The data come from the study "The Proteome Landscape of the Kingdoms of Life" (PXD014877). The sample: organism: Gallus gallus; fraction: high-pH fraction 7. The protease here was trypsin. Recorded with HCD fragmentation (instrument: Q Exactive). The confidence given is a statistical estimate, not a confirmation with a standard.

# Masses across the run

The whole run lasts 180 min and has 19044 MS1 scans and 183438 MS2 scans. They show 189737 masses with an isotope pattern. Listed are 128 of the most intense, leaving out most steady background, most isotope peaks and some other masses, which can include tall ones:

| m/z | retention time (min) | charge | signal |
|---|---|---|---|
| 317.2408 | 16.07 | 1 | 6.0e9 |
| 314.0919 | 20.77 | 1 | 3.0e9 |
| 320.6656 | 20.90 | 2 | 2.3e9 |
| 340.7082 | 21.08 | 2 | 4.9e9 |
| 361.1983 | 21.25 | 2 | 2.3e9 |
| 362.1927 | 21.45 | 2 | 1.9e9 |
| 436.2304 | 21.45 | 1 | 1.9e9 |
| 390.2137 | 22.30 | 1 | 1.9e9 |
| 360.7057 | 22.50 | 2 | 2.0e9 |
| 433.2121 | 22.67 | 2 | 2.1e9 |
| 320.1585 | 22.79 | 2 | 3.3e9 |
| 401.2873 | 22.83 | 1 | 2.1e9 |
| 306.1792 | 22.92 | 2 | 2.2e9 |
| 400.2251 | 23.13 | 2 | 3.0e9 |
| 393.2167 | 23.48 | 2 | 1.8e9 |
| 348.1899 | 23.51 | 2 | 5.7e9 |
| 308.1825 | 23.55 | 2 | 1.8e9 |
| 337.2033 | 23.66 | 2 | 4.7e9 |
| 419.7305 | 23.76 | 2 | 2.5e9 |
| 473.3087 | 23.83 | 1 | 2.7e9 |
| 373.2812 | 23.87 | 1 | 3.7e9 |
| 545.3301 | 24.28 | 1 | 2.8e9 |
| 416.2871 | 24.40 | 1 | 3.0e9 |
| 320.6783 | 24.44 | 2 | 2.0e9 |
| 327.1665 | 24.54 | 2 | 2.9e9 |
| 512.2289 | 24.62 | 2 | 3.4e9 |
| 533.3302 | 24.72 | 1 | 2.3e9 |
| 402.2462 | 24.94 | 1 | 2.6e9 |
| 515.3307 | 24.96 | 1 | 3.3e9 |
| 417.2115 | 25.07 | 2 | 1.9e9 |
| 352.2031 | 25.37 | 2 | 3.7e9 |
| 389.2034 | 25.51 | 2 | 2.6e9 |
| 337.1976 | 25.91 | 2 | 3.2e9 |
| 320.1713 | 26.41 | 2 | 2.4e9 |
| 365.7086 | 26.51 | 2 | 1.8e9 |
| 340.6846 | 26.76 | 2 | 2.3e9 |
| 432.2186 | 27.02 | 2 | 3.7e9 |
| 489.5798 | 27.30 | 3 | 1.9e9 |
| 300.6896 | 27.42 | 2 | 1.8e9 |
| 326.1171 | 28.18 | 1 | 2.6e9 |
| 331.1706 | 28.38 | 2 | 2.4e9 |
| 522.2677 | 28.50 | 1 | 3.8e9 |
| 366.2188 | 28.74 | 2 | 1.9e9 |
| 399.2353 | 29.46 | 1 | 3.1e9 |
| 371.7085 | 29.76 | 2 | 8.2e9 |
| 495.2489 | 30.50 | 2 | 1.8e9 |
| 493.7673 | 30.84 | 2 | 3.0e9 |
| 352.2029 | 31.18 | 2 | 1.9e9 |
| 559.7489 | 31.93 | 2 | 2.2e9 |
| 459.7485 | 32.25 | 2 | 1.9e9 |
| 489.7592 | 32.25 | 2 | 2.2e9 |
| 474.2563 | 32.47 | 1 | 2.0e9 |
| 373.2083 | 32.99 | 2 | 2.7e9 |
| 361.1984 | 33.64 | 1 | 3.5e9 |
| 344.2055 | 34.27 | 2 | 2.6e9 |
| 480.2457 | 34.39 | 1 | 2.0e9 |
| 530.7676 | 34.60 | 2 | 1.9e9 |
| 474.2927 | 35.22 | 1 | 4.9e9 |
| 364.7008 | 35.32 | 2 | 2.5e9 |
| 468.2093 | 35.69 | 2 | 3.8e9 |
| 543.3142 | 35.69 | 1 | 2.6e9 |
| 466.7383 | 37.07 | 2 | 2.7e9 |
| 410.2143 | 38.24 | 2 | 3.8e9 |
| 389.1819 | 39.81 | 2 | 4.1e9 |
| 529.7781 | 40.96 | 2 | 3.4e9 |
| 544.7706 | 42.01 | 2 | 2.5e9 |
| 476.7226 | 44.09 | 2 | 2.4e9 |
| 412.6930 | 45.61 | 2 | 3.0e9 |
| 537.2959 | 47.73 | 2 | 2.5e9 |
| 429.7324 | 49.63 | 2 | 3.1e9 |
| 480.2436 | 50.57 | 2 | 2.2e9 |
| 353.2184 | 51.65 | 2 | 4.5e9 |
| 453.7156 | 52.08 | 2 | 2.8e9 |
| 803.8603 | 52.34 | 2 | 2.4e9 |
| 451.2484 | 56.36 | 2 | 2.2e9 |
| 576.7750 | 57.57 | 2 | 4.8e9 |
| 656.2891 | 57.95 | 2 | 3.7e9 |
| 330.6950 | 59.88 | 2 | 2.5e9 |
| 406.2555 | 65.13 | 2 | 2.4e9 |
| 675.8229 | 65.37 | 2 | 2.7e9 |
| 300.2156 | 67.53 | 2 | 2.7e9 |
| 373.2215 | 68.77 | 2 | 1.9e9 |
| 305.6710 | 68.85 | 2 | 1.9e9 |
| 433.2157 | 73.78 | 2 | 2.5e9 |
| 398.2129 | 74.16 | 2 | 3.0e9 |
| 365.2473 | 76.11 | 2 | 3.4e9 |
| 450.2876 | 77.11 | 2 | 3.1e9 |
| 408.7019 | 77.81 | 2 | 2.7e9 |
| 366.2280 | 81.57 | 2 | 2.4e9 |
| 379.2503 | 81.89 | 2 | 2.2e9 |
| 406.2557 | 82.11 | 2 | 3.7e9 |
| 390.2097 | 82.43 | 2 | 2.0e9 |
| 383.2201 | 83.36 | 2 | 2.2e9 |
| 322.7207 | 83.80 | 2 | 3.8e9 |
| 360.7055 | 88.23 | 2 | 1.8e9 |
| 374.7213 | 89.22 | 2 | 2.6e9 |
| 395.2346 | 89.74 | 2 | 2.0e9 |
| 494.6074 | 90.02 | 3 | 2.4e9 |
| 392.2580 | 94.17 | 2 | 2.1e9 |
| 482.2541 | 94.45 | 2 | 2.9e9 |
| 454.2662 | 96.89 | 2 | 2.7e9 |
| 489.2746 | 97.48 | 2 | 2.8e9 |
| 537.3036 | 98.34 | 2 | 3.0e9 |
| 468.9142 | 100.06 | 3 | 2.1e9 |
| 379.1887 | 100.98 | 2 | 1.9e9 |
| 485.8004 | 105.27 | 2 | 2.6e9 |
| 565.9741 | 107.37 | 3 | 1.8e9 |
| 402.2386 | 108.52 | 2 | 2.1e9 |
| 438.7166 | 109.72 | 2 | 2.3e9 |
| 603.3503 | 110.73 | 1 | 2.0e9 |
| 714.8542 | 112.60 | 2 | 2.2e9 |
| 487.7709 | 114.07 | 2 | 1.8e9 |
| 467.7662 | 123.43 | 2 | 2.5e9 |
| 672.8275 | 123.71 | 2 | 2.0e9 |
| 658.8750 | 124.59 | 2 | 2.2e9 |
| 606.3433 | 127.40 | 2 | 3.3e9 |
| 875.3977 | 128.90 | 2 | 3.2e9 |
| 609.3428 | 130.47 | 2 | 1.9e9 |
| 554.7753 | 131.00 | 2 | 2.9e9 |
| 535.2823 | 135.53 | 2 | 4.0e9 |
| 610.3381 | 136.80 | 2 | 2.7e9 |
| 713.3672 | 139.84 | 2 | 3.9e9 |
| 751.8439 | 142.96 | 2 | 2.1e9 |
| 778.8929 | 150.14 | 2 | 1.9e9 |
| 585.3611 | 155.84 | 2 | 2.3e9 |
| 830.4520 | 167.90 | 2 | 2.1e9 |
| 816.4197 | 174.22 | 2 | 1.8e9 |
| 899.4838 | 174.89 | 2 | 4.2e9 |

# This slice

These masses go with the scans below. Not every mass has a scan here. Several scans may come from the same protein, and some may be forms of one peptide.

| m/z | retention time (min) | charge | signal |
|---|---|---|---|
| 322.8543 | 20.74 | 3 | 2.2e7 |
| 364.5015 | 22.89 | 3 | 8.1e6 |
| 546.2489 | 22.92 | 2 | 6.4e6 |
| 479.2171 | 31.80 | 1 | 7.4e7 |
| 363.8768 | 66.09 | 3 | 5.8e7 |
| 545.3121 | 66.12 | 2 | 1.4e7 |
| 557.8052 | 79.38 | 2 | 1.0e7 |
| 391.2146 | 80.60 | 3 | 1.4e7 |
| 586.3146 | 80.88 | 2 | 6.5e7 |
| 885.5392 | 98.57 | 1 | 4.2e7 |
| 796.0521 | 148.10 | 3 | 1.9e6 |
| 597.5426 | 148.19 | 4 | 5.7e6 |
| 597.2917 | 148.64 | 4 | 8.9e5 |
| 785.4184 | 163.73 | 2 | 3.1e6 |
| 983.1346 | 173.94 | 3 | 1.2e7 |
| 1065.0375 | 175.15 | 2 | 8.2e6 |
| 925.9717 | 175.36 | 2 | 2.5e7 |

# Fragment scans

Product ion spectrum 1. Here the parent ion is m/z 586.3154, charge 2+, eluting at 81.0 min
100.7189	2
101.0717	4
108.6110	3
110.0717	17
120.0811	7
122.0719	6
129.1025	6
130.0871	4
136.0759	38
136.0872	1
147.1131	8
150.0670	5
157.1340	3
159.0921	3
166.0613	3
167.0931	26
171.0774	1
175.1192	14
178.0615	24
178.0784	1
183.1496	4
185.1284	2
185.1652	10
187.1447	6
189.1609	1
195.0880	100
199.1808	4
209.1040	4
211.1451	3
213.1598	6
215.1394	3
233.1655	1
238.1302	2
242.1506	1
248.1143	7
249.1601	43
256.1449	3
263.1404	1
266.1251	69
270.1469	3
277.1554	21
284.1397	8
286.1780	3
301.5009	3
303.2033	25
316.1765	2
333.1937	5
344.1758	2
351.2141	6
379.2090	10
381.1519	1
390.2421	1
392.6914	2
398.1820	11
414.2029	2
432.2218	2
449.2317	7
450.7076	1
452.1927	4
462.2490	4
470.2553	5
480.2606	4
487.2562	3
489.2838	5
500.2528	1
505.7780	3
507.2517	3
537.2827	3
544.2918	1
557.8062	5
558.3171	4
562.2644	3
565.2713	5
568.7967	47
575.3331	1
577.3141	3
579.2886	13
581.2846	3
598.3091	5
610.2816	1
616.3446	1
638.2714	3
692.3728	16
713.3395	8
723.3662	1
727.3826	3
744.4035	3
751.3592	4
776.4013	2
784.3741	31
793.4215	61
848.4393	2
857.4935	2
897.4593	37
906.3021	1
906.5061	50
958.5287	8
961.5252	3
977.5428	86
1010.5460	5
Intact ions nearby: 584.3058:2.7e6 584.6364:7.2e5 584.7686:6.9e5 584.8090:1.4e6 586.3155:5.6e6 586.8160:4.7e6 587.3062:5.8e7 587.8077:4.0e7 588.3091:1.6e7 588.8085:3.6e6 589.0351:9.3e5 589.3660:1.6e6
Explained peaks: y1 at 175.1192, y3 at 432.2218, y4 at 579.2886, y5 at 692.3728, y6 at 793.4215, y7 at 906.5061, y8 at 977.5428, y9++ at 557.8062, b2 at 195.0880, b3 at 266.1251, b4 at 379.2090, b5 at 480.2606, y4-NH3 at 562.2644, y6-NH3 at 776.4013, b3-H2O at 248.1143, b5-H2O at 462.2490, b6-H2O at 575.3331, a2 at 167.0931, a3 at 238.1302, a4 at 351.2141, precursor-H2O++ at 577.3141, internal-AI-CO at 157.1340, internal-AI at 185.1284, internal-IT-CO at 187.1447, internal-HA at 209.1040, internal-IT at 215.1394, internal-AIT at 286.1780, immonium Q at 101.0717, immonium H at 110.0717, immonium F at 120.0811
Sequence: GHAITIFQER
Estimated confidence: 99%
Alternatives: nothing close

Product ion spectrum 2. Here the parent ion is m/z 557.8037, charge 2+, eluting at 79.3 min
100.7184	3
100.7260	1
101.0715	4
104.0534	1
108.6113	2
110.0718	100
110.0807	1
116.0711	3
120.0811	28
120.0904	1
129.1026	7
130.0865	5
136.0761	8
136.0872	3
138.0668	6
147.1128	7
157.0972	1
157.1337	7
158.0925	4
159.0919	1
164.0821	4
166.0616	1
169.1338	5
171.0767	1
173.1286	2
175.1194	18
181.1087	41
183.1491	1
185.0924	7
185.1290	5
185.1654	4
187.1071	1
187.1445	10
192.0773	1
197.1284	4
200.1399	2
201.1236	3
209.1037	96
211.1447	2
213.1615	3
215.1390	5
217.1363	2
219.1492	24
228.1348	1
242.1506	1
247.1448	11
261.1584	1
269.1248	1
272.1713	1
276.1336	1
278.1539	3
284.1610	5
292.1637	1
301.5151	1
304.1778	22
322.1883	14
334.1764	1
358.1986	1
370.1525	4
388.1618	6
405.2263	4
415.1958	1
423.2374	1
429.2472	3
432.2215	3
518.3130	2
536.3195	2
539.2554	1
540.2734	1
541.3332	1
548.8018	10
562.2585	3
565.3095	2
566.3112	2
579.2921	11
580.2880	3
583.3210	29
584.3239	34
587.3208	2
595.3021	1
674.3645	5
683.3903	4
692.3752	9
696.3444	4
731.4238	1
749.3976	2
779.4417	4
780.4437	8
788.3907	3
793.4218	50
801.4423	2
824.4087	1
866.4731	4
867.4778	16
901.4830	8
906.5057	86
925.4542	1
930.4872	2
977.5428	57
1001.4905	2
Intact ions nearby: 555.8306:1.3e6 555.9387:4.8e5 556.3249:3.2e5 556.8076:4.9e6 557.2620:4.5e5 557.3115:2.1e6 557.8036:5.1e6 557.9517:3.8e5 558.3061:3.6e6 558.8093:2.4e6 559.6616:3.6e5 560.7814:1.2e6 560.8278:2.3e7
Relative to scan 1, the neutral mass is about 57.02 Da lighter. Recurring here: that scan's y1, y3, y4, y5, y6, y7 and y8. Shifted by that mass: that scan's b3 to 209.1037 (b2 here), b4 to 322.1883 (b3 here), b5 to 423.2374 (b4 here).
Explained peaks: y1 at 175.1194, y3 at 432.2215, y4 at 579.2921, y5 at 692.3752, y6 at 793.4218, y7 at 906.5057, y8 at 977.5428, b2 at 209.1037, b3 at 322.1883, b4 at 423.2374, b5 at 536.3195, b6 at 683.3903, y1-NH3 at 158.0925, y3-NH3 at 415.1958, y4-NH3 at 562.2585, y5-H2O at 674.3645, b3-H2O at 304.1778, b4-H2O at 405.2263, b5-H2O at 518.3130, a2 at 181.1087, precursor-H2O++ at 548.8018, internal-AI-CO at 157.1337, internal-AI at 185.1290, internal-IT-CO at 187.1445, internal-IT-H2O at 197.1284, internal-IT at 215.1390, internal-IF at 261.1584, internal-FQ at 276.1336, immonium Q at 101.0715, immonium H at 110.0718, immonium F at 120.0811
Sequence: HAITIFQER
Estimated confidence: 99%
Alternatives: nothing close

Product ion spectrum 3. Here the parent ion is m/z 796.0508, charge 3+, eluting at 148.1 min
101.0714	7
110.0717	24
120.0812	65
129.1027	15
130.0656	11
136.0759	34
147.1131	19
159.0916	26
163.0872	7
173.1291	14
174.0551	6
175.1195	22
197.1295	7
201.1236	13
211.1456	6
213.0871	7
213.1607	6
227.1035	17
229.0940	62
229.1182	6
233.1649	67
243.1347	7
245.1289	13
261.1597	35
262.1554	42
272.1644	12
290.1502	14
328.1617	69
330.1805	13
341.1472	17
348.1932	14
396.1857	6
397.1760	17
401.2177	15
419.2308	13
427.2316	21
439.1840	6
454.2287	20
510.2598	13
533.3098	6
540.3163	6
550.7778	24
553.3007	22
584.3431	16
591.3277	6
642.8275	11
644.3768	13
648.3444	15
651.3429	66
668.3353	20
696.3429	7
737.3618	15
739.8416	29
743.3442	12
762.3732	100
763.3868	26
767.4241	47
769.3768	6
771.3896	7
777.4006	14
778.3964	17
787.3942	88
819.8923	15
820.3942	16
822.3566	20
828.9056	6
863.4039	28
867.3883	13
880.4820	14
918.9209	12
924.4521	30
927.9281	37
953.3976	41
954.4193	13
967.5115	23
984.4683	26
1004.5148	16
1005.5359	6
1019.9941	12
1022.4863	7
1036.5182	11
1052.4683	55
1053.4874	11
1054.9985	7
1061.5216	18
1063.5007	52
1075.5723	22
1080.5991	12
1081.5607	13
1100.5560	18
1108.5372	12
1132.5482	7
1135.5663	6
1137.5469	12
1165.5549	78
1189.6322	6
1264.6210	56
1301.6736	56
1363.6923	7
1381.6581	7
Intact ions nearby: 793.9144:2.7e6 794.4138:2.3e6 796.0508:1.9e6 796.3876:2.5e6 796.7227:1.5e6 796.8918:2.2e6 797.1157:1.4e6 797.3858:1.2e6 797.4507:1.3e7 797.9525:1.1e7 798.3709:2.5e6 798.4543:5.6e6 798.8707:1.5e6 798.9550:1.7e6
Explained peaks: y1 at 175.1195, y2 at 262.1554, y7 at 787.3942, y8 at 924.4521, y9 at 1061.5216, y10 at 1132.5482, y13++ at 762.3732, y14++ at 819.8923, y16++ at 927.9281, y17++ at 984.4683, y18++ at 1019.9941, y19++ at 1063.5007, b2 at 261.1597, b3 at 348.1932, b4 at 419.2308, b8 at 863.4039, y2-NH3 at 245.1289, y7-H2O at 769.3768, y16-H2O++ at 918.9209, y19-NH3++ at 1054.9985, b3-H2O at 330.1805, b4-H2O at 401.2177, a2 at 233.1649, immonium H at 110.0717, immonium F at 120.0812, y14++ M+1 at 820.3942
Sequence: IFSALESDPFFAHHPGEELSR
Estimated confidence: 99%
Alternatives: nothing close

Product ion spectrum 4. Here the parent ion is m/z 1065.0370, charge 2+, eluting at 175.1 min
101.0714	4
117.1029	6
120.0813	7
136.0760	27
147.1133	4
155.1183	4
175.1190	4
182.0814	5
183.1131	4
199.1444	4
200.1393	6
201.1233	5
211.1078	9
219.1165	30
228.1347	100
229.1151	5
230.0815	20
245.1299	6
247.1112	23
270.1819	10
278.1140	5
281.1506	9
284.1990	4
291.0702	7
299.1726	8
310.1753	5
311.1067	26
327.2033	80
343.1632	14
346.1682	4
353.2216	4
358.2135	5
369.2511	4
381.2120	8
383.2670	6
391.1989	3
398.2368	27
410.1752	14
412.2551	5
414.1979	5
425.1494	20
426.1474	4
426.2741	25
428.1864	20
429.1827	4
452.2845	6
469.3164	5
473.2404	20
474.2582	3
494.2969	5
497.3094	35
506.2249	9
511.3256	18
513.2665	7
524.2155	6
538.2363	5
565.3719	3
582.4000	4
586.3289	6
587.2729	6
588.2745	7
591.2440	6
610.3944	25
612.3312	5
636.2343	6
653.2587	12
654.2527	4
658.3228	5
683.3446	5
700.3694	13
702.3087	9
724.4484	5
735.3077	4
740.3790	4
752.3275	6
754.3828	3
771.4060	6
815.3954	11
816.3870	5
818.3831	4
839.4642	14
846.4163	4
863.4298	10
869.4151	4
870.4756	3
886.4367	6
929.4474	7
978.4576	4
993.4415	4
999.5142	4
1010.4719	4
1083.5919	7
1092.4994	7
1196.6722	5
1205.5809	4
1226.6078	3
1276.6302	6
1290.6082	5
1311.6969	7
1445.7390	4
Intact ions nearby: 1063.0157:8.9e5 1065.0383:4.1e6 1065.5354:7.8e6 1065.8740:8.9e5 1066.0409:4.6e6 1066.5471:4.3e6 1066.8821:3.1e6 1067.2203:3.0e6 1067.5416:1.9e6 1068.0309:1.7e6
Explained peaks: y1 at 182.0814, y2 at 281.1506, y3 at 428.1864, y4 at 591.2440, y6 at 818.3831, y10 at 1290.6082, b2 at 228.1347, b3 at 327.2033, b4 at 426.2741, b5 at 497.3094, b6 at 610.3944, b8 at 839.4642, b10 at 1083.5919, b11 at 1196.6722, b12 at 1311.6969, y3-H2O at 410.1752, y6-CH4SO at 754.3828, y10-CH4SO at 1226.6078, b2-NH3 at 211.1078, b3-NH3 at 310.1753, a2 at 200.1393, a5 at 469.3164, a6 at 582.4000, internal-VV at 199.1444, internal-M(ox)V-CO at 219.1165, internal-PF at 245.1299, internal-M(ox)V at 247.1112, internal-VVA at 270.1819, internal-NY at 278.1140, internal-VAI at 284.1990, internal-AIN at 299.1726, internal-YM(ox) at 311.1067, internal-IND at 343.1632, internal-PFI at 358.2135, internal-VVAI at 383.2670, internal-LNY at 391.1989, internal-AIND at 414.1979, internal-NYM(ox) at 425.1494, internal-DPFI at 473.2404, internal-DLNY at 506.2249, internal-NYM(ox)V at 524.2155, internal-LNYM(ox) at 538.2363, internal-PFIDL at 586.3289, internal-PFIDLN at 700.3694, immonium Q at 101.0714, immonium F at 120.0813, immonium Y at 136.0760
Sequence: VQVVAINDPFIDLNYM(ox)VY
Estimated confidence: 99%
Alternatives: nothing close

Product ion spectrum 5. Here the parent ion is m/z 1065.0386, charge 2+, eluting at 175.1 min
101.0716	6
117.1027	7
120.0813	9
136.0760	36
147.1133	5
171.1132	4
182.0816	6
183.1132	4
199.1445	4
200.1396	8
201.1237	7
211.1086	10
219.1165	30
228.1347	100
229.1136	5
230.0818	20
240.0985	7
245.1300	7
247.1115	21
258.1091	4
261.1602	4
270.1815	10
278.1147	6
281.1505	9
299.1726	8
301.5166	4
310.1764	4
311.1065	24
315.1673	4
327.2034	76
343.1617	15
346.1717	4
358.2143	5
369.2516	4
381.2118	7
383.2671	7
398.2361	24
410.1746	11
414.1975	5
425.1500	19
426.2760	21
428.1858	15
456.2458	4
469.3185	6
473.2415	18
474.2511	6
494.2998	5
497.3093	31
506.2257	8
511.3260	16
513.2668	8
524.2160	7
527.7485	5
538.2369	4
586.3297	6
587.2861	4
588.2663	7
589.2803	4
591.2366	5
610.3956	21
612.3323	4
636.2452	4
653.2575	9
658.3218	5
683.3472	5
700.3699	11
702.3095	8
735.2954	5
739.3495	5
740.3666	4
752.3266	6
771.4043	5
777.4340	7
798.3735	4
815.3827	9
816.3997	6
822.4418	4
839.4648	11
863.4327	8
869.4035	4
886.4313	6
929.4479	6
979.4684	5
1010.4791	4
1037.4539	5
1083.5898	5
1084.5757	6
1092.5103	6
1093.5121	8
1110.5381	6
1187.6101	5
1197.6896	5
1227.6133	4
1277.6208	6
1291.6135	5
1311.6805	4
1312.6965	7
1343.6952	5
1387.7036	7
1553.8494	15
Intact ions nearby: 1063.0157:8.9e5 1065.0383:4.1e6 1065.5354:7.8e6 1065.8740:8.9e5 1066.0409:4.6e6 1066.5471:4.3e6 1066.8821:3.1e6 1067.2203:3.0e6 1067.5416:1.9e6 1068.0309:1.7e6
Same precursor as scan 4 and at about the same time. Shared peaks include scan 4's b4, b5, b6, b8, b10, y1, y2 and y3.
Explained peaks: y1 at 182.0816, y2 at 281.1505, y3 at 428.1858, b2 at 228.1347, b3 at 327.2034, b4 at 426.2760, b5 at 497.3093, b6 at 610.3956, b8 at 839.4648, b10 at 1083.5898, y3-H2O at 410.1746, y7-CH4SO at 869.4035, b2-NH3 at 211.1086, b3-NH3 at 310.1764, b8-NH3 at 822.4418, a2 at 200.1396, internal-VVA at 270.1815, internal-AIN at 299.1726, internal-IND at 343.1617, internal-PFI at 358.2143, internal-VVAI at 383.2671, internal-AIND at 414.1975, internal-NYM(ox) at 425.1500, internal-IDLN at 456.2458, internal-DPFI at 473.2415, internal-DLNY at 506.2257, internal-NYM(ox)V at 524.2160, internal-LNYM(ox) at 538.2369, internal-PFIDLN at 700.3699, immonium Q at 101.0716, immonium F at 120.0813, immonium Y at 136.0760
Sequence: VQVVAINDPFIDLNYM(ox)VY
Estimated confidence: 99%
Alternatives: nothing close

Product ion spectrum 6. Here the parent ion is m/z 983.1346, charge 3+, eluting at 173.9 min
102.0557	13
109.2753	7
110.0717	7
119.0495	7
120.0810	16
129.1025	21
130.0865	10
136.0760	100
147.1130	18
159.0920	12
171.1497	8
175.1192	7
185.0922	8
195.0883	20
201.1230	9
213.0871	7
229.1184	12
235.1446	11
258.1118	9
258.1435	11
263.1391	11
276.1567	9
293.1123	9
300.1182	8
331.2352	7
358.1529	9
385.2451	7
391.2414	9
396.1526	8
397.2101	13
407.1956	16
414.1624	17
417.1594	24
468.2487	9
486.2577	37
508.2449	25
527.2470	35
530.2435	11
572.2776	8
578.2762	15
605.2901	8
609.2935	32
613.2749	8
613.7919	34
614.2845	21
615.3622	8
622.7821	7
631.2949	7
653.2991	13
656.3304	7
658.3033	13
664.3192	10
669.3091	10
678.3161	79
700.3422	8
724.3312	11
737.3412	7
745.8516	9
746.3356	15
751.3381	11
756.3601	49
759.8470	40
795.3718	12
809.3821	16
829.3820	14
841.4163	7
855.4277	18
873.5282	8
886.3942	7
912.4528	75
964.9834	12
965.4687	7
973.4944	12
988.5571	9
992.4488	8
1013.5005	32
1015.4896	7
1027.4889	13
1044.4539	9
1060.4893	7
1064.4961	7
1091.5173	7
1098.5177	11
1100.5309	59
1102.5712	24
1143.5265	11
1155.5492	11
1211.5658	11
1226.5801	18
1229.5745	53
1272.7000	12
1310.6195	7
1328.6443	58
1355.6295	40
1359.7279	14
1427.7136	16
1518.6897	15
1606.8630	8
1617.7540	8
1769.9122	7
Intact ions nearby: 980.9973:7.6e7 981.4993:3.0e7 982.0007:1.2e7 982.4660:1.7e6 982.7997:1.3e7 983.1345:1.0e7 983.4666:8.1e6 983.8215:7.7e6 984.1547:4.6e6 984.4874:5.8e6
Explained peaks: y1 at 147.1130, y2 at 276.1567, y3 at 407.1956, y4 at 508.2449, y5 at 609.2935, y6 at 756.3601, y7 at 855.4277, y9 at 1013.5005, y10 at 1100.5309, y11 at 1229.5745, y12 at 1328.6443, y13 at 1427.7136, b2 at 213.0871, b3 at 300.1182, b4 at 414.1624, b5 at 527.2470, b7 at 841.4163, b8 at 912.4528, b9 at 1027.4889, b10 at 1098.5177, b11 at 1155.5492, b11++ at 578.2762, b12 at 1226.5801, b12++ at 613.7919, b13 at 1355.6295, b13++ at 678.3161, b14 at 1518.6897, b14++ at 759.8470, b15 at 1617.7540, b15++ at 809.3821, y1-H2O at 129.1025, y1-NH3 at 130.0865, y2-H2O at 258.1435, y11-H2O at 1211.5658, y12-H2O at 1310.6195, b4-H2O at 396.1526, b13-H2O++ at 669.3091, b14-NH3++ at 751.3381, a2 at 185.0922, internal-VE-CO at 201.1230, internal-VE at 229.1184, internal-YV-CO at 235.1446, internal-YV at 263.1391, internal-EY at 293.1123, immonium E at 102.0557, immonium F at 120.0810, immonium Y at 136.0760, immonium W at 159.0920
Sequence: DPSNIKWADAGAEYVVESTGVFTTMEK selected as M+2
Estimated confidence: 99%
Alternatives: nothing close

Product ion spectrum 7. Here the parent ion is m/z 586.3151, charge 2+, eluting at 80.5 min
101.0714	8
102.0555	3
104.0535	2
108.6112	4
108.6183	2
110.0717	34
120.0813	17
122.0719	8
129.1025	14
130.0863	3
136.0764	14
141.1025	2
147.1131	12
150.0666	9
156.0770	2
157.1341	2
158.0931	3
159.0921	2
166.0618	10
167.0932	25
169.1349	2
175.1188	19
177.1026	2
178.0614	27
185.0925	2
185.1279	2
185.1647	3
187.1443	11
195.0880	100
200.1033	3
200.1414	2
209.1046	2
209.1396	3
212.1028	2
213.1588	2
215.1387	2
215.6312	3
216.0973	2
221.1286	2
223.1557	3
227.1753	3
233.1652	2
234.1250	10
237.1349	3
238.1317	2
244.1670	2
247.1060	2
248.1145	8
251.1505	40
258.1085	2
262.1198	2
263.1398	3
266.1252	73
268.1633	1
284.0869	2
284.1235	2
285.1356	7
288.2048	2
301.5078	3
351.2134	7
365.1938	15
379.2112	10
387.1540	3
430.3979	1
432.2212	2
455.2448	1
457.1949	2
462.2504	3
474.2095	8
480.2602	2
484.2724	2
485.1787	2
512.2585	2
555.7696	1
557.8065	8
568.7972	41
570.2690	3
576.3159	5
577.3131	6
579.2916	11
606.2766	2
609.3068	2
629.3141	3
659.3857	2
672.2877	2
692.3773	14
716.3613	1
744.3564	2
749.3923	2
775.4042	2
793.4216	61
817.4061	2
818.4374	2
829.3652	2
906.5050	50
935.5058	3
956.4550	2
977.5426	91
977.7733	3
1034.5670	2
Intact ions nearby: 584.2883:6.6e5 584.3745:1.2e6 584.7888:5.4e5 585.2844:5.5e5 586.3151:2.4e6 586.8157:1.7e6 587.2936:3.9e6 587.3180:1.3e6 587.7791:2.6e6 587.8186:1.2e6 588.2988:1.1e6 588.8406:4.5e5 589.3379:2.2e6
The same precursor as scan 1. The peaks in common include that scan's y1, y3, y4, y5, y6, y7, y8 and y9++.
Explained peaks: y1 at 175.1188, y3 at 432.2212, y4 at 579.2916, y5 at 692.3773, y6 at 793.4216, y7 at 906.5050, y8 at 977.5426, y9++ at 557.8065, b2 at 195.0880, b3 at 266.1252, b4 at 379.2112, b5 at 480.2602, y1-NH3 at 158.0931, y6-H2O at 775.4042, b3-H2O at 248.1145, b5-H2O at 462.2504, a2 at 167.0932, a3 at 238.1317, a4 at 351.2134, precursor-H2O++ at 577.3131, internal-AI-CO at 157.1341, internal-AI at 185.1279, internal-IT-CO at 187.1443, internal-HA at 209.1046, internal-IT at 215.1387, internal-QE at 258.1085, immonium Q at 101.0714, immonium E at 102.0555, immonium H at 110.0717, immonium F at 120.0813
Sequence: GHAITIFQER
Estimated confidence: 99%
Alternatives: nothing close

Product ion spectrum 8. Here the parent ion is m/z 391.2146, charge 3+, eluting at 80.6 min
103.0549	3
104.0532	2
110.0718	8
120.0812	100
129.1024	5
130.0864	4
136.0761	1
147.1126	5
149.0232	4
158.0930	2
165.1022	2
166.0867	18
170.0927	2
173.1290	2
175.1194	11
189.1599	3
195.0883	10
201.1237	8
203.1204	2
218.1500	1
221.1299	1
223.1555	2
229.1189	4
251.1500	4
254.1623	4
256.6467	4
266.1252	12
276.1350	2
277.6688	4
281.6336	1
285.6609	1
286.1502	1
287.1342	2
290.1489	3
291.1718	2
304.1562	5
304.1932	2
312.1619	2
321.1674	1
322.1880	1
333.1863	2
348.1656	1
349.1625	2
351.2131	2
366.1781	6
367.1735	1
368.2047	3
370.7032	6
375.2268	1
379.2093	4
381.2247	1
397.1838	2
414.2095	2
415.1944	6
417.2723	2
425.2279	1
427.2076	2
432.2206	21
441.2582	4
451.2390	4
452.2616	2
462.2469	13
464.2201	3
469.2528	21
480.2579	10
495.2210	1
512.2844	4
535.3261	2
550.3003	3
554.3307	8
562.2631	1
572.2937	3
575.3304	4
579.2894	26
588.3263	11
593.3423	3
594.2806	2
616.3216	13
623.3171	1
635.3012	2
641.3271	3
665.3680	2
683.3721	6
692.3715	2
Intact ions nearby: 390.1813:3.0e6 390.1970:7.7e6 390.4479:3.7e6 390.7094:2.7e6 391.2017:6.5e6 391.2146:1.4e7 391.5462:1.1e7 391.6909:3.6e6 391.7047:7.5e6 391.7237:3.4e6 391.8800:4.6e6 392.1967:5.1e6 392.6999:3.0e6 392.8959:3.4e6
The same neutral mass as scan 1, in a different charge state and at about the same time. The peaks in common include scan 1's b2, b3, b4, b5, y1, y3, y4 and y5.
Explained peaks: y1 at 175.1194, y3 at 432.2206, y4 at 579.2894, y4++ at 290.1489, y5 at 692.3715, b2 at 195.0883, b3 at 266.1252, b4 at 379.2093, b5 at 480.2579, b6 at 593.3423, y1-NH3 at 158.0930, y2-H2O at 286.1502, y2-NH3 at 287.1342, y3-H2O at 414.2095, y3-NH3 at 415.1944, y4-NH3 at 562.2631, y4-NH3++ at 281.6336, b5-H2O at 462.2469, b6-H2O at 575.3304, a4 at 351.2131, a5 at 452.2616, internal-FQ at 276.1350, internal-HAI at 322.1880, immonium H at 110.0718, immonium F at 120.0812
Sequence: GHAITIFQER
Estimated confidence: 90%
Alternatives: nothing close

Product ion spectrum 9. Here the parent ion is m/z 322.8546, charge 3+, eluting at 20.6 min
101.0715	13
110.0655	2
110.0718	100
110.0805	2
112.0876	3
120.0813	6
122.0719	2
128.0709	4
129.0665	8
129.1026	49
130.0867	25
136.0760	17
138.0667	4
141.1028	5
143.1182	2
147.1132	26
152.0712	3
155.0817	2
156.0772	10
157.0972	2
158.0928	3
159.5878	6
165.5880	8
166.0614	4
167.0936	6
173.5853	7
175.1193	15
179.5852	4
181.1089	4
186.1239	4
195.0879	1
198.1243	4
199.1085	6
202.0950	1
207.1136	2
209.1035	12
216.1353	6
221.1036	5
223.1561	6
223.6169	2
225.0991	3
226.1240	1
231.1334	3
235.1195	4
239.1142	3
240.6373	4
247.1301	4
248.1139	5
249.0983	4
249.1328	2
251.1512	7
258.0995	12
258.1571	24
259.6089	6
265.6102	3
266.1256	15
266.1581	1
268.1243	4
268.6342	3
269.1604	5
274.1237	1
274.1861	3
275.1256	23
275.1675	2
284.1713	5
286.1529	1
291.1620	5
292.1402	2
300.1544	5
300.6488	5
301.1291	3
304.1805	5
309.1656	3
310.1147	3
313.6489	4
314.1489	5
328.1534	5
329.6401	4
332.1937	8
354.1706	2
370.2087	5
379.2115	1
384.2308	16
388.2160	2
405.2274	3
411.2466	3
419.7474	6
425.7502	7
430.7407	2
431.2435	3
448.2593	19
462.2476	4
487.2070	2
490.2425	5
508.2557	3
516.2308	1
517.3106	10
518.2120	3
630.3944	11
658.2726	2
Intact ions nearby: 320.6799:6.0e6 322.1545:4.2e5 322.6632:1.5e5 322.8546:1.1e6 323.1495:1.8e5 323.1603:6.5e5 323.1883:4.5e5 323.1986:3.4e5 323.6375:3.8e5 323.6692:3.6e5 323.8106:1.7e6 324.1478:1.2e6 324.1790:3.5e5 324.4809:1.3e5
Explained peaks: y1 at 147.1132, y4 at 332.1937, y5 at 517.3106, y6 at 630.3944, y7++ at 384.2308, y8++ at 419.7474, y9++ at 448.2593, b2 at 129.0665, y1-H2O at 129.1026, y1-NH3 at 130.0867, a2 at 101.0715, internal-GAH at 266.1256, internal-GAHL at 379.2115, immonium H at 110.0718
Sequence: AGAHLK(cam)GGAK
Estimated confidence: 75%
Alternatives: other [25%]

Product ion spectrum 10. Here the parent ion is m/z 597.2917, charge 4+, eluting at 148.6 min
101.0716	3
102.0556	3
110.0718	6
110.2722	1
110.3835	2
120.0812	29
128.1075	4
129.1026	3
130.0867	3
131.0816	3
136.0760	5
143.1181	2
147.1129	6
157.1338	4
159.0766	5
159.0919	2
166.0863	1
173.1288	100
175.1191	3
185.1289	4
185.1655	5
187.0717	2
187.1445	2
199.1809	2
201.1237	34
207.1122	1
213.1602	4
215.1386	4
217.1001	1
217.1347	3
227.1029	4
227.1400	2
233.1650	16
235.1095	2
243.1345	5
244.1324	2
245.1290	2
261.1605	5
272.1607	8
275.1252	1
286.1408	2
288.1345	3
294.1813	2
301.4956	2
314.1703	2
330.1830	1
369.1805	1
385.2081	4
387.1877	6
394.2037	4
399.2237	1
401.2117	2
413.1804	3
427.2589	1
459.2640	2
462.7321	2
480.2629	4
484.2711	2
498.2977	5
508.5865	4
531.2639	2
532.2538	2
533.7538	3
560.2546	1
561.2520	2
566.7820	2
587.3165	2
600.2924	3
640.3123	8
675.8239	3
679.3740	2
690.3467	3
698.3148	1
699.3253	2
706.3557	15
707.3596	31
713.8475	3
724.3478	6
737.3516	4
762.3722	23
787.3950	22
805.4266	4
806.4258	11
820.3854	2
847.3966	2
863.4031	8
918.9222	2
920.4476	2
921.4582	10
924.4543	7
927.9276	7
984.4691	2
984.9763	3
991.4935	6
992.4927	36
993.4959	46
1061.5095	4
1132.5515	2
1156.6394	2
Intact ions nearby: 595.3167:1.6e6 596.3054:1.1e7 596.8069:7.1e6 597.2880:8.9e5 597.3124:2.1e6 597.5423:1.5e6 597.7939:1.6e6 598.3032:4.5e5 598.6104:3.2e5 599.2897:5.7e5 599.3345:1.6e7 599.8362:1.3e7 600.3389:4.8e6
The same neutral mass as scan 3, at another charge. The peaks in common include scan 3's y1, y7, y8, y9, y10, y13++, y16++ and y17++.
Explained peaks: y1 at 175.1191, y6 at 690.3467, y7 at 787.3950, y7++ at 394.2037, y8 at 924.4543, y8++ at 462.7321, y9 at 1061.5095, y9++ at 531.2639, y10 at 1132.5515, y10++ at 566.7820, y11++ at 640.3123, y12++ at 713.8475, y13++ at 762.3722, y13+++ at 508.5865, y16++ at 927.9276, y17++ at 984.4691, y19++++ at 532.2538, b2 at 261.1605, y4-NH3++ at 244.1324, y16-H2O++ at 918.9222, b3-H2O at 330.1830, a2 at 233.1650, internal-ALE at 314.1703, internal-PFFAH at 600.2924, internal-PFFAHH at 737.3516, immonium E at 102.0556, immonium H at 110.0718, immonium F at 120.0812, y17++ M+1 at 984.9763
Sequence: IFSALESDPFFAHHPGEELSR
Estimated confidence: 99%
Alternatives: nothing close
Likely also present: SIADVPEWFK (2+), giving y1 at 147.1129, b2 at 201.1237, b3 at 272.1607, y2 at 294.1813, b4 at 387.1877, y3 at 480.2629, y5 at 706.3557, y6 at 805.4266, y7 at 920.4476, y8 at 991.4935

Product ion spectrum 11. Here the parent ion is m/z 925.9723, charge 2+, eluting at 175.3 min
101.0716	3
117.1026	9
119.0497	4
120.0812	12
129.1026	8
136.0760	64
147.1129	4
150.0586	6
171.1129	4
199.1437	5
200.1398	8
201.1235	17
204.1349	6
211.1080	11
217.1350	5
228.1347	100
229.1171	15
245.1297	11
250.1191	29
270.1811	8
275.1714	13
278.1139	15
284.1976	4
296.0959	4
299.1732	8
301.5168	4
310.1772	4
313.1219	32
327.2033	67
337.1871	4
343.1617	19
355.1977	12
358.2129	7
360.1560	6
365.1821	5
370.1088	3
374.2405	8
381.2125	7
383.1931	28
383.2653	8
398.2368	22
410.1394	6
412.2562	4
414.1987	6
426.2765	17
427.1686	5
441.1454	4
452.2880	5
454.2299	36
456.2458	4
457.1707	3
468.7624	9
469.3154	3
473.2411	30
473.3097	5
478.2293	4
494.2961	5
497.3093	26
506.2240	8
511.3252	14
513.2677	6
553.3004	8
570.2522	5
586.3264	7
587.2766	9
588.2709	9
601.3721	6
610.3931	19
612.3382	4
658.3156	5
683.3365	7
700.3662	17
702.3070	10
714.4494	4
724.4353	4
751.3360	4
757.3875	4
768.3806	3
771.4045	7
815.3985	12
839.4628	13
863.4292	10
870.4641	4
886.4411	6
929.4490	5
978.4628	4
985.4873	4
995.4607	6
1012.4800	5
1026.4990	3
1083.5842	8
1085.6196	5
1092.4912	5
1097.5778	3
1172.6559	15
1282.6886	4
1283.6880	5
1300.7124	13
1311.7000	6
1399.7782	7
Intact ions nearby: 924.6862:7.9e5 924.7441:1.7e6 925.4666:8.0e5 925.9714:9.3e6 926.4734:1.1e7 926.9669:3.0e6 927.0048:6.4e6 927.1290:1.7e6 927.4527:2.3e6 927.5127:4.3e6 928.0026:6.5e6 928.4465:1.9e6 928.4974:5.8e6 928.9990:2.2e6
Relative to scan 4, this peptide measures about 278.13 Da lighter. Shared peaks include that scan's b2, b3, b4, b5, b6, b8, b10 and b12. Shifted by that mass: that scan's y3 to 150.0586 (y1 here), y4 to 313.1219 (y2 here), y10 to 1012.4800 (y8 here).
Explained peaks: y1 at 150.0586, y2 at 313.1219, y3 at 427.1686, y8 at 1012.4800, b2 at 228.1347, b3 at 327.2033, b4 at 426.2765, b5 at 497.3093, b6 at 610.3931, b7 at 724.4353, b8 at 839.4628, b10 at 1083.5842, b12 at 1311.7000, y3-NH3 at 410.1394, y6-NH3 at 751.3360, y8-NH3 at 995.4607, b2-NH3 at 211.1080, b3-NH3 at 310.1772, a2 at 200.1398, a5 at 469.3154, internal-VVA at 270.1811, internal-VAI at 284.1976, internal-AIN at 299.1732, internal-IND at 343.1617, internal-PFI at 358.2129, internal-DPF at 360.1560, internal-VVAI at 383.2653, internal-AIND at 414.1987, internal-IDLN at 456.2458, internal-DPFI at 473.2411, internal-DLNY at 506.2240, internal-PFIDL at 586.3264, internal-PFIDLN at 700.3662, immonium Q at 101.0716, immonium F at 120.0812, immonium Y at 136.0760
Sequence: VQVVAINDPFIDLNYM
Estimated confidence: 99%
Alternatives: nothing close

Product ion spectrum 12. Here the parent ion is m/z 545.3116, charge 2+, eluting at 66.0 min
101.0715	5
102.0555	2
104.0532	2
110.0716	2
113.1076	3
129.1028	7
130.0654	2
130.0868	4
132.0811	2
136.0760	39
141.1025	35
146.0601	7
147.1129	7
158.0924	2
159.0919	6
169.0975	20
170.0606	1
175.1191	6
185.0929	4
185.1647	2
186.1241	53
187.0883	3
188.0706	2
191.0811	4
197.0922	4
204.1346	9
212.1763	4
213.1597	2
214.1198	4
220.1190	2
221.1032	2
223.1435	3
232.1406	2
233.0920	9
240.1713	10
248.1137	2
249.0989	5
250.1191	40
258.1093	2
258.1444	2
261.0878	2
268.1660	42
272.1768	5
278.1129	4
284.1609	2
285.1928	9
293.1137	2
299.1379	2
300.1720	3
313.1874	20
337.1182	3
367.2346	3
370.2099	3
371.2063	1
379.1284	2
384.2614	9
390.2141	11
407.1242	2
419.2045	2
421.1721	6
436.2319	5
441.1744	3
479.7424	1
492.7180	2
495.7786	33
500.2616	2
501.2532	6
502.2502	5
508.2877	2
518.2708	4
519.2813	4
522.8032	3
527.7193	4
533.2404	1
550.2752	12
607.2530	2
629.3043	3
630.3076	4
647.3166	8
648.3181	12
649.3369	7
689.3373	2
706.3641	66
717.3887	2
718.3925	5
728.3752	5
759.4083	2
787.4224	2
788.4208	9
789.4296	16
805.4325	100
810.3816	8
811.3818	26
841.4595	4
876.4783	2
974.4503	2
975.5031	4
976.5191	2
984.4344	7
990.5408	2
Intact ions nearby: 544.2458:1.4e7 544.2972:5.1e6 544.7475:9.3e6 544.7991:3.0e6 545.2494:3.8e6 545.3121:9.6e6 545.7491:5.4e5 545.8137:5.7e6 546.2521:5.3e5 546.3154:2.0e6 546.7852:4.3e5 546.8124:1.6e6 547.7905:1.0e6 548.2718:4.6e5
Explained peaks: y1 at 175.1191, y2 at 232.1406, y4 at 436.2319, y5 at 550.2752, y6 at 649.3369, y7 at 706.3641, y8 at 805.4325, y9 at 990.5408, y9++ at 495.7786, b2 at 285.1928, b3 at 384.2614, y1-NH3 at 158.0924, y4-NH3 at 419.2045, y7-NH3 at 689.3373, b2-NH3 at 268.1660, b3-NH3 at 367.2346, b8-NH3 at 841.4595, internal-VGVN at 370.2099
Sequence: VK(cam)VGVNGFGR
Estimated confidence: 90%
Alternatives: nothing close

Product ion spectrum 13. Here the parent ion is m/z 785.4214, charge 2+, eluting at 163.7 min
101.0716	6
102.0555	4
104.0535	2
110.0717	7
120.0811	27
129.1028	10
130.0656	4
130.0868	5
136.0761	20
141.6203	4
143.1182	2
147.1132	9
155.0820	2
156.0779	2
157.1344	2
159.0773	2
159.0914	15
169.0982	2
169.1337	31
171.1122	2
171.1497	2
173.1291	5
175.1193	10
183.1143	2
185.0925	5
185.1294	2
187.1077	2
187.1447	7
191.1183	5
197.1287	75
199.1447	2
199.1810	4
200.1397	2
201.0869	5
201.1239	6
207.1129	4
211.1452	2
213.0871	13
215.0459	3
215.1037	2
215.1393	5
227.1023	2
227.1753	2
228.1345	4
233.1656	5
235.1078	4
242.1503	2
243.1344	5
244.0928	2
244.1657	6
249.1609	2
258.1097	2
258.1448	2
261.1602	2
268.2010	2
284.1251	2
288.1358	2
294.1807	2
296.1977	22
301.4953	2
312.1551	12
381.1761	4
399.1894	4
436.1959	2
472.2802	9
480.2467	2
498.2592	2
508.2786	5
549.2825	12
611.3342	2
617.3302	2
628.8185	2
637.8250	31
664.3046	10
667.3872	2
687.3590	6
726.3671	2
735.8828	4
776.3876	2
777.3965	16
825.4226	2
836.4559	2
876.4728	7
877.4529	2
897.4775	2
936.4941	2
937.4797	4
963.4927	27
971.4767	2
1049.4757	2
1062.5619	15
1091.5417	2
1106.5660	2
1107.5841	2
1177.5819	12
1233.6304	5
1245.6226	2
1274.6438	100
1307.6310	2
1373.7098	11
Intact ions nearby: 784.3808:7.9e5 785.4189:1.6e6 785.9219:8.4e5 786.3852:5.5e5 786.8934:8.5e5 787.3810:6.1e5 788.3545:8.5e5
Explained peaks: y1 at 175.1193, y3 at 436.1959, y4 at 549.2825, y5 at 664.3046, y6 at 777.3965, y8 at 963.4927, y9 at 1062.5619, y10 at 1177.5819, y11 at 1274.6438, y11++ at 637.8250, y12 at 1373.7098, y12++ at 687.3590, y13++ at 735.8828, b2 at 197.1287, b3 at 296.1977, b5 at 508.2786, y11-H2O++ at 628.8185, a2 at 169.1337, a3 at 268.2010, internal-VS-H2O at 169.0982, internal-PD-CO at 185.0925, internal-VS at 187.1077, internal-LT-CO at 187.1447, internal-PD at 213.0871, internal-DV at 215.1037, internal-LT at 215.1393, internal-PVP at 294.1807, internal-VPD at 312.1551, internal-PDVS at 399.1894, internal-PDVSV at 498.2592
Sequence: VPVPDVSVLDLTC(cam)R
Estimated confidence: 99%
Alternatives: nothing close

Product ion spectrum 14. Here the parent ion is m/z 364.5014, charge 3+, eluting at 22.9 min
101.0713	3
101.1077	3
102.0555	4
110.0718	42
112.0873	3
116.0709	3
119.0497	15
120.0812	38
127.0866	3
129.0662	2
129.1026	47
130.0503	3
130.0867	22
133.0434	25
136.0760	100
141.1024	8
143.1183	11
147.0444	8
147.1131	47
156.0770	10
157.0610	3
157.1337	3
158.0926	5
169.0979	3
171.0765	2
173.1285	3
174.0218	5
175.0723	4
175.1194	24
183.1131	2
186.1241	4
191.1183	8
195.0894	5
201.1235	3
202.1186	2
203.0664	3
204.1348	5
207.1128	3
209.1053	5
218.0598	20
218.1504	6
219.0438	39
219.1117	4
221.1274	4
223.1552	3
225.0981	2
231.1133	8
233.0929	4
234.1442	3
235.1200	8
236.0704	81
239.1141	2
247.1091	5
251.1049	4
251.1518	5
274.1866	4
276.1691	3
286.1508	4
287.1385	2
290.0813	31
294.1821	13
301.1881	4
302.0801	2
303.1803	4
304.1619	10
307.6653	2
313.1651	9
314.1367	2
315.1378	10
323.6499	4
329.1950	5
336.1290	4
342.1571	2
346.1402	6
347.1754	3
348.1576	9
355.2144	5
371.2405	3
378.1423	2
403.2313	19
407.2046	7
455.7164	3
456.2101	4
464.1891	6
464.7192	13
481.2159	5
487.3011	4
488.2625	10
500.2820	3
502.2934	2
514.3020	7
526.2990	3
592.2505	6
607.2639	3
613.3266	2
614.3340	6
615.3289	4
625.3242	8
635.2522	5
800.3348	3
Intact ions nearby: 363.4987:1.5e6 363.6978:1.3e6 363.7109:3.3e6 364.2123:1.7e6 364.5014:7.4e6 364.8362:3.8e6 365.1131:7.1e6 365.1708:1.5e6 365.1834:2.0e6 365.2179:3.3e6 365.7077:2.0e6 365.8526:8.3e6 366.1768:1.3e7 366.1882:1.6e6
Explained peaks: y1 at 147.1131, y2 at 294.1821, y4 at 488.2625, y5 at 625.3242, y5++ at 313.1651, y7++ at 407.2046, y8++ at 464.7192, y1-H2O at 129.1026, y1-NH3 at 130.0867, y2-H2O at 276.1691, y8-H2O++ at 455.7164, y8-NH3++ at 456.2101, b8-H2O++ at 464.1891, a2 at 251.1049, internal-GHF at 342.1571, immonium K at 101.1077, immonium H at 110.0718, immonium F at 120.0812, immonium Y at 136.0760
Sequence: YDSTHGHFK
Estimated confidence: 98%
Alternatives: nothing close

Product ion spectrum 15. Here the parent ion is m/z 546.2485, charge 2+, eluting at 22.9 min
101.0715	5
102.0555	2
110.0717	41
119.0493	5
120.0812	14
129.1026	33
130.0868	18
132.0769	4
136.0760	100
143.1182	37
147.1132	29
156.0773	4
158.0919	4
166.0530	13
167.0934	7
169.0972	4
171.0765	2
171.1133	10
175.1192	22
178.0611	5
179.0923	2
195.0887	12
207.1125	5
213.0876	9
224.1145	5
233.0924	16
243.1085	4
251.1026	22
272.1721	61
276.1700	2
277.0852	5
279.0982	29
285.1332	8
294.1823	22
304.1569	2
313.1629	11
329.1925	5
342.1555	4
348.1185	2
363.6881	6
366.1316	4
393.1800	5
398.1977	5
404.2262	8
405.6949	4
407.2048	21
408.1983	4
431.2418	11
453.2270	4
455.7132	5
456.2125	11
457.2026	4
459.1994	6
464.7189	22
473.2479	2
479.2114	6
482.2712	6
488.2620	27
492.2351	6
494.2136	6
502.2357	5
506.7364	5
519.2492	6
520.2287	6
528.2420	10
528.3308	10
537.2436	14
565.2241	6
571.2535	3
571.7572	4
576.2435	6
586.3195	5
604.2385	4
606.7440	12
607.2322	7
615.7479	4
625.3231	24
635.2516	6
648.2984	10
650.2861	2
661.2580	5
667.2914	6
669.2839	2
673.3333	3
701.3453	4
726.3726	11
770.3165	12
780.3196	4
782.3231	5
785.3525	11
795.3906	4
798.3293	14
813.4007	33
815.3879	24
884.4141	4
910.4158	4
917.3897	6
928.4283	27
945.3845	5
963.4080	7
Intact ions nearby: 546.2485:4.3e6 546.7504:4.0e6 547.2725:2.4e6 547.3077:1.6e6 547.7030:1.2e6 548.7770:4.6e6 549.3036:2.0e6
The same neutral mass as scan 14, at another charge and at about the same time. Shared peaks include that scan's y1, y2, y4, y5, y5++, y7++ and y8++.
Explained peaks: y1 at 147.1132, y2 at 294.1823, y3 at 431.2418, y4 at 488.2620, y5 at 625.3231, y5++ at 313.1629, y6 at 726.3726, y6++ at 363.6881, y7 at 813.4007, y7++ at 407.2048, y8 at 928.4283, y8++ at 464.7189, b2 at 279.0982, b3 at 366.1316, b5 at 604.2385, b6 at 661.2580, b8 at 945.3845, y1-H2O at 129.1026, y1-NH3 at 130.0868, y2-H2O at 276.1700, y7-H2O at 795.3906, y7-H2O++ at 398.1977, y8-H2O at 910.4158, y8-H2O++ at 455.7132, b3-H2O at 348.1185, a2 at 251.1026, a5 at 576.2435, a8 at 917.3897, precursor-H2O++ at 537.2436, internal-HG-CO at 167.0934, internal-HG at 195.0887, internal-HF at 285.1332, internal-GHF at 342.1555, immonium H at 110.0717, immonium F at 120.0812, immonium Y at 136.0760
Sequence: YDSTHGHFK
Estimated confidence: 99%
Alternatives: nothing close

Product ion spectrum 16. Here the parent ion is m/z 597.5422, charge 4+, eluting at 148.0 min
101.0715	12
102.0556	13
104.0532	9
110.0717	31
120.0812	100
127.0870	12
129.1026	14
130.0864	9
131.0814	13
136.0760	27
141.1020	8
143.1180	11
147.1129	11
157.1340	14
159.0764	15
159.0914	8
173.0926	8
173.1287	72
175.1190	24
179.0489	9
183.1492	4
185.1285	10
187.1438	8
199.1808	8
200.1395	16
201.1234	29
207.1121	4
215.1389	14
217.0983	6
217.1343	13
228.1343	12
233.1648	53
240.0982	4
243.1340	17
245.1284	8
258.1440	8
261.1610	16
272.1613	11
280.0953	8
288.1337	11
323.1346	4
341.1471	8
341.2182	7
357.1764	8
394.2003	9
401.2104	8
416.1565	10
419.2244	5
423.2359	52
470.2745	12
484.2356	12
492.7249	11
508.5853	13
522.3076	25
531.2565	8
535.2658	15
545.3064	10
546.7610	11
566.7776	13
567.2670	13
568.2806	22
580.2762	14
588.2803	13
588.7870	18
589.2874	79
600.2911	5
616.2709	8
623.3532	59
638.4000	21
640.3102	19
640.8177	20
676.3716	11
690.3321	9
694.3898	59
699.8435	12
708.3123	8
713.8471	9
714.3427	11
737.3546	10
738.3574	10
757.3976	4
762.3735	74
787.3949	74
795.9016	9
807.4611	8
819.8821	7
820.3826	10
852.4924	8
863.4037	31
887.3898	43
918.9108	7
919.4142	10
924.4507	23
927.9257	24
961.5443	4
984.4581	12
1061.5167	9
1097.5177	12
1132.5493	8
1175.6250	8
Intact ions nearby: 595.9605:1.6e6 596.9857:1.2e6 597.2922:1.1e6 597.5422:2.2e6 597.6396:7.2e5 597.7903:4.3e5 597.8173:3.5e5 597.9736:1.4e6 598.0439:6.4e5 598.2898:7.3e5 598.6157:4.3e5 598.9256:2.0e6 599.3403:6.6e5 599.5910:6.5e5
Explained peaks: y1 at 175.1190, y6 at 690.3321, y7 at 787.3949, y7++ at 394.2003, y8 at 924.4507, y9 at 1061.5167, y9++ at 531.2565, y10 at 1132.5493, y10++ at 566.7776, y11++ at 640.3102, y12++ at 713.8471, y13++ at 762.3735, y13+++ at 508.5853, y14++ at 819.8821, y16++ at 927.9257, y17++ at 984.4581, b2 at 261.1610, b4 at 419.2244, b8 at 863.4037, y2-NH3 at 245.1284, y16-H2O++ at 918.9108, y16-NH3++ at 919.4142, b4-H2O at 401.2104, b20-H2O++ at 1097.5177, a2 at 233.1648, internal-SAL at 272.1613, internal-PFFAH at 600.2911, internal-PFFAHH at 737.3546, immonium E at 102.0556, immonium H at 110.0717, immonium F at 120.0812, y11++ M+1 at 640.8177, y12++ M+1 at 714.3427, internal-PFFAHH M+1 at 738.3574, y14++ M+1 at 820.3826
Sequence: IFSALESDPFFAHHPGEELSR selected as M+1
Estimated confidence: 99%
Alternatives: nothing close

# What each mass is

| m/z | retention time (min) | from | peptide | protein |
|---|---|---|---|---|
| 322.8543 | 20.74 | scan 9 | AGAHLK(cam)GGAK (uncertain) | GAPDH, if the peptide is right |
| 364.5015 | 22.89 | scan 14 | YDSTHGHFK | GAPDH |
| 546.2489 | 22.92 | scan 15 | YDSTHGHFK | GAPDH |
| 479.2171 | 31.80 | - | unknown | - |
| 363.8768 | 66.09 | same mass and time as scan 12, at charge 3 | VK(cam)VGVNGFGR | GAPDH |
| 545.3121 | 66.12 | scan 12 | VK(cam)VGVNGFGR | GAPDH |
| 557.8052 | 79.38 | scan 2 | HAITIFQER | GAPDH |
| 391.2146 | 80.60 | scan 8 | GHAITIFQER | GAPDH |
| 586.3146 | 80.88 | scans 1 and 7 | GHAITIFQER | GAPDH |
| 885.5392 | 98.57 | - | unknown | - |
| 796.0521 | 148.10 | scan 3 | IFSALESDPFFAHHPGEELSR | ACOX3 |
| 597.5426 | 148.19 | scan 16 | IFSALESDPFFAHHPGEELSR selected as M+1 | ACOX3 |
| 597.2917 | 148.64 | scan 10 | IFSALESDPFFAHHPGEELSR | ACOX3 |
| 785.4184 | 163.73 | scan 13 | VPVPDVSVLDLTC(cam)R | a variant or close relative of GAPDH |
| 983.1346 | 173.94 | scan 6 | DPSNIKWADAGAEYVVESTGVFTTMEK selected as M+2 | GAPDH |
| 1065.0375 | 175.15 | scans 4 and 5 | VQVVAINDPFIDLNYM(ox)VY | GAPDH |
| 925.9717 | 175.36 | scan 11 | VQVVAINDPFIDLNYM | GAPDH |

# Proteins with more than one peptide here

- Scans 1, 2, 4, 5, 6, 7, 8, 11, 12, 13, 14 and 15: 8 peptides of Glyceraldehyde-3-phosphate dehydrogenase (GAPDH, P00356) or of its close relatives. Scan 9 may belong here too.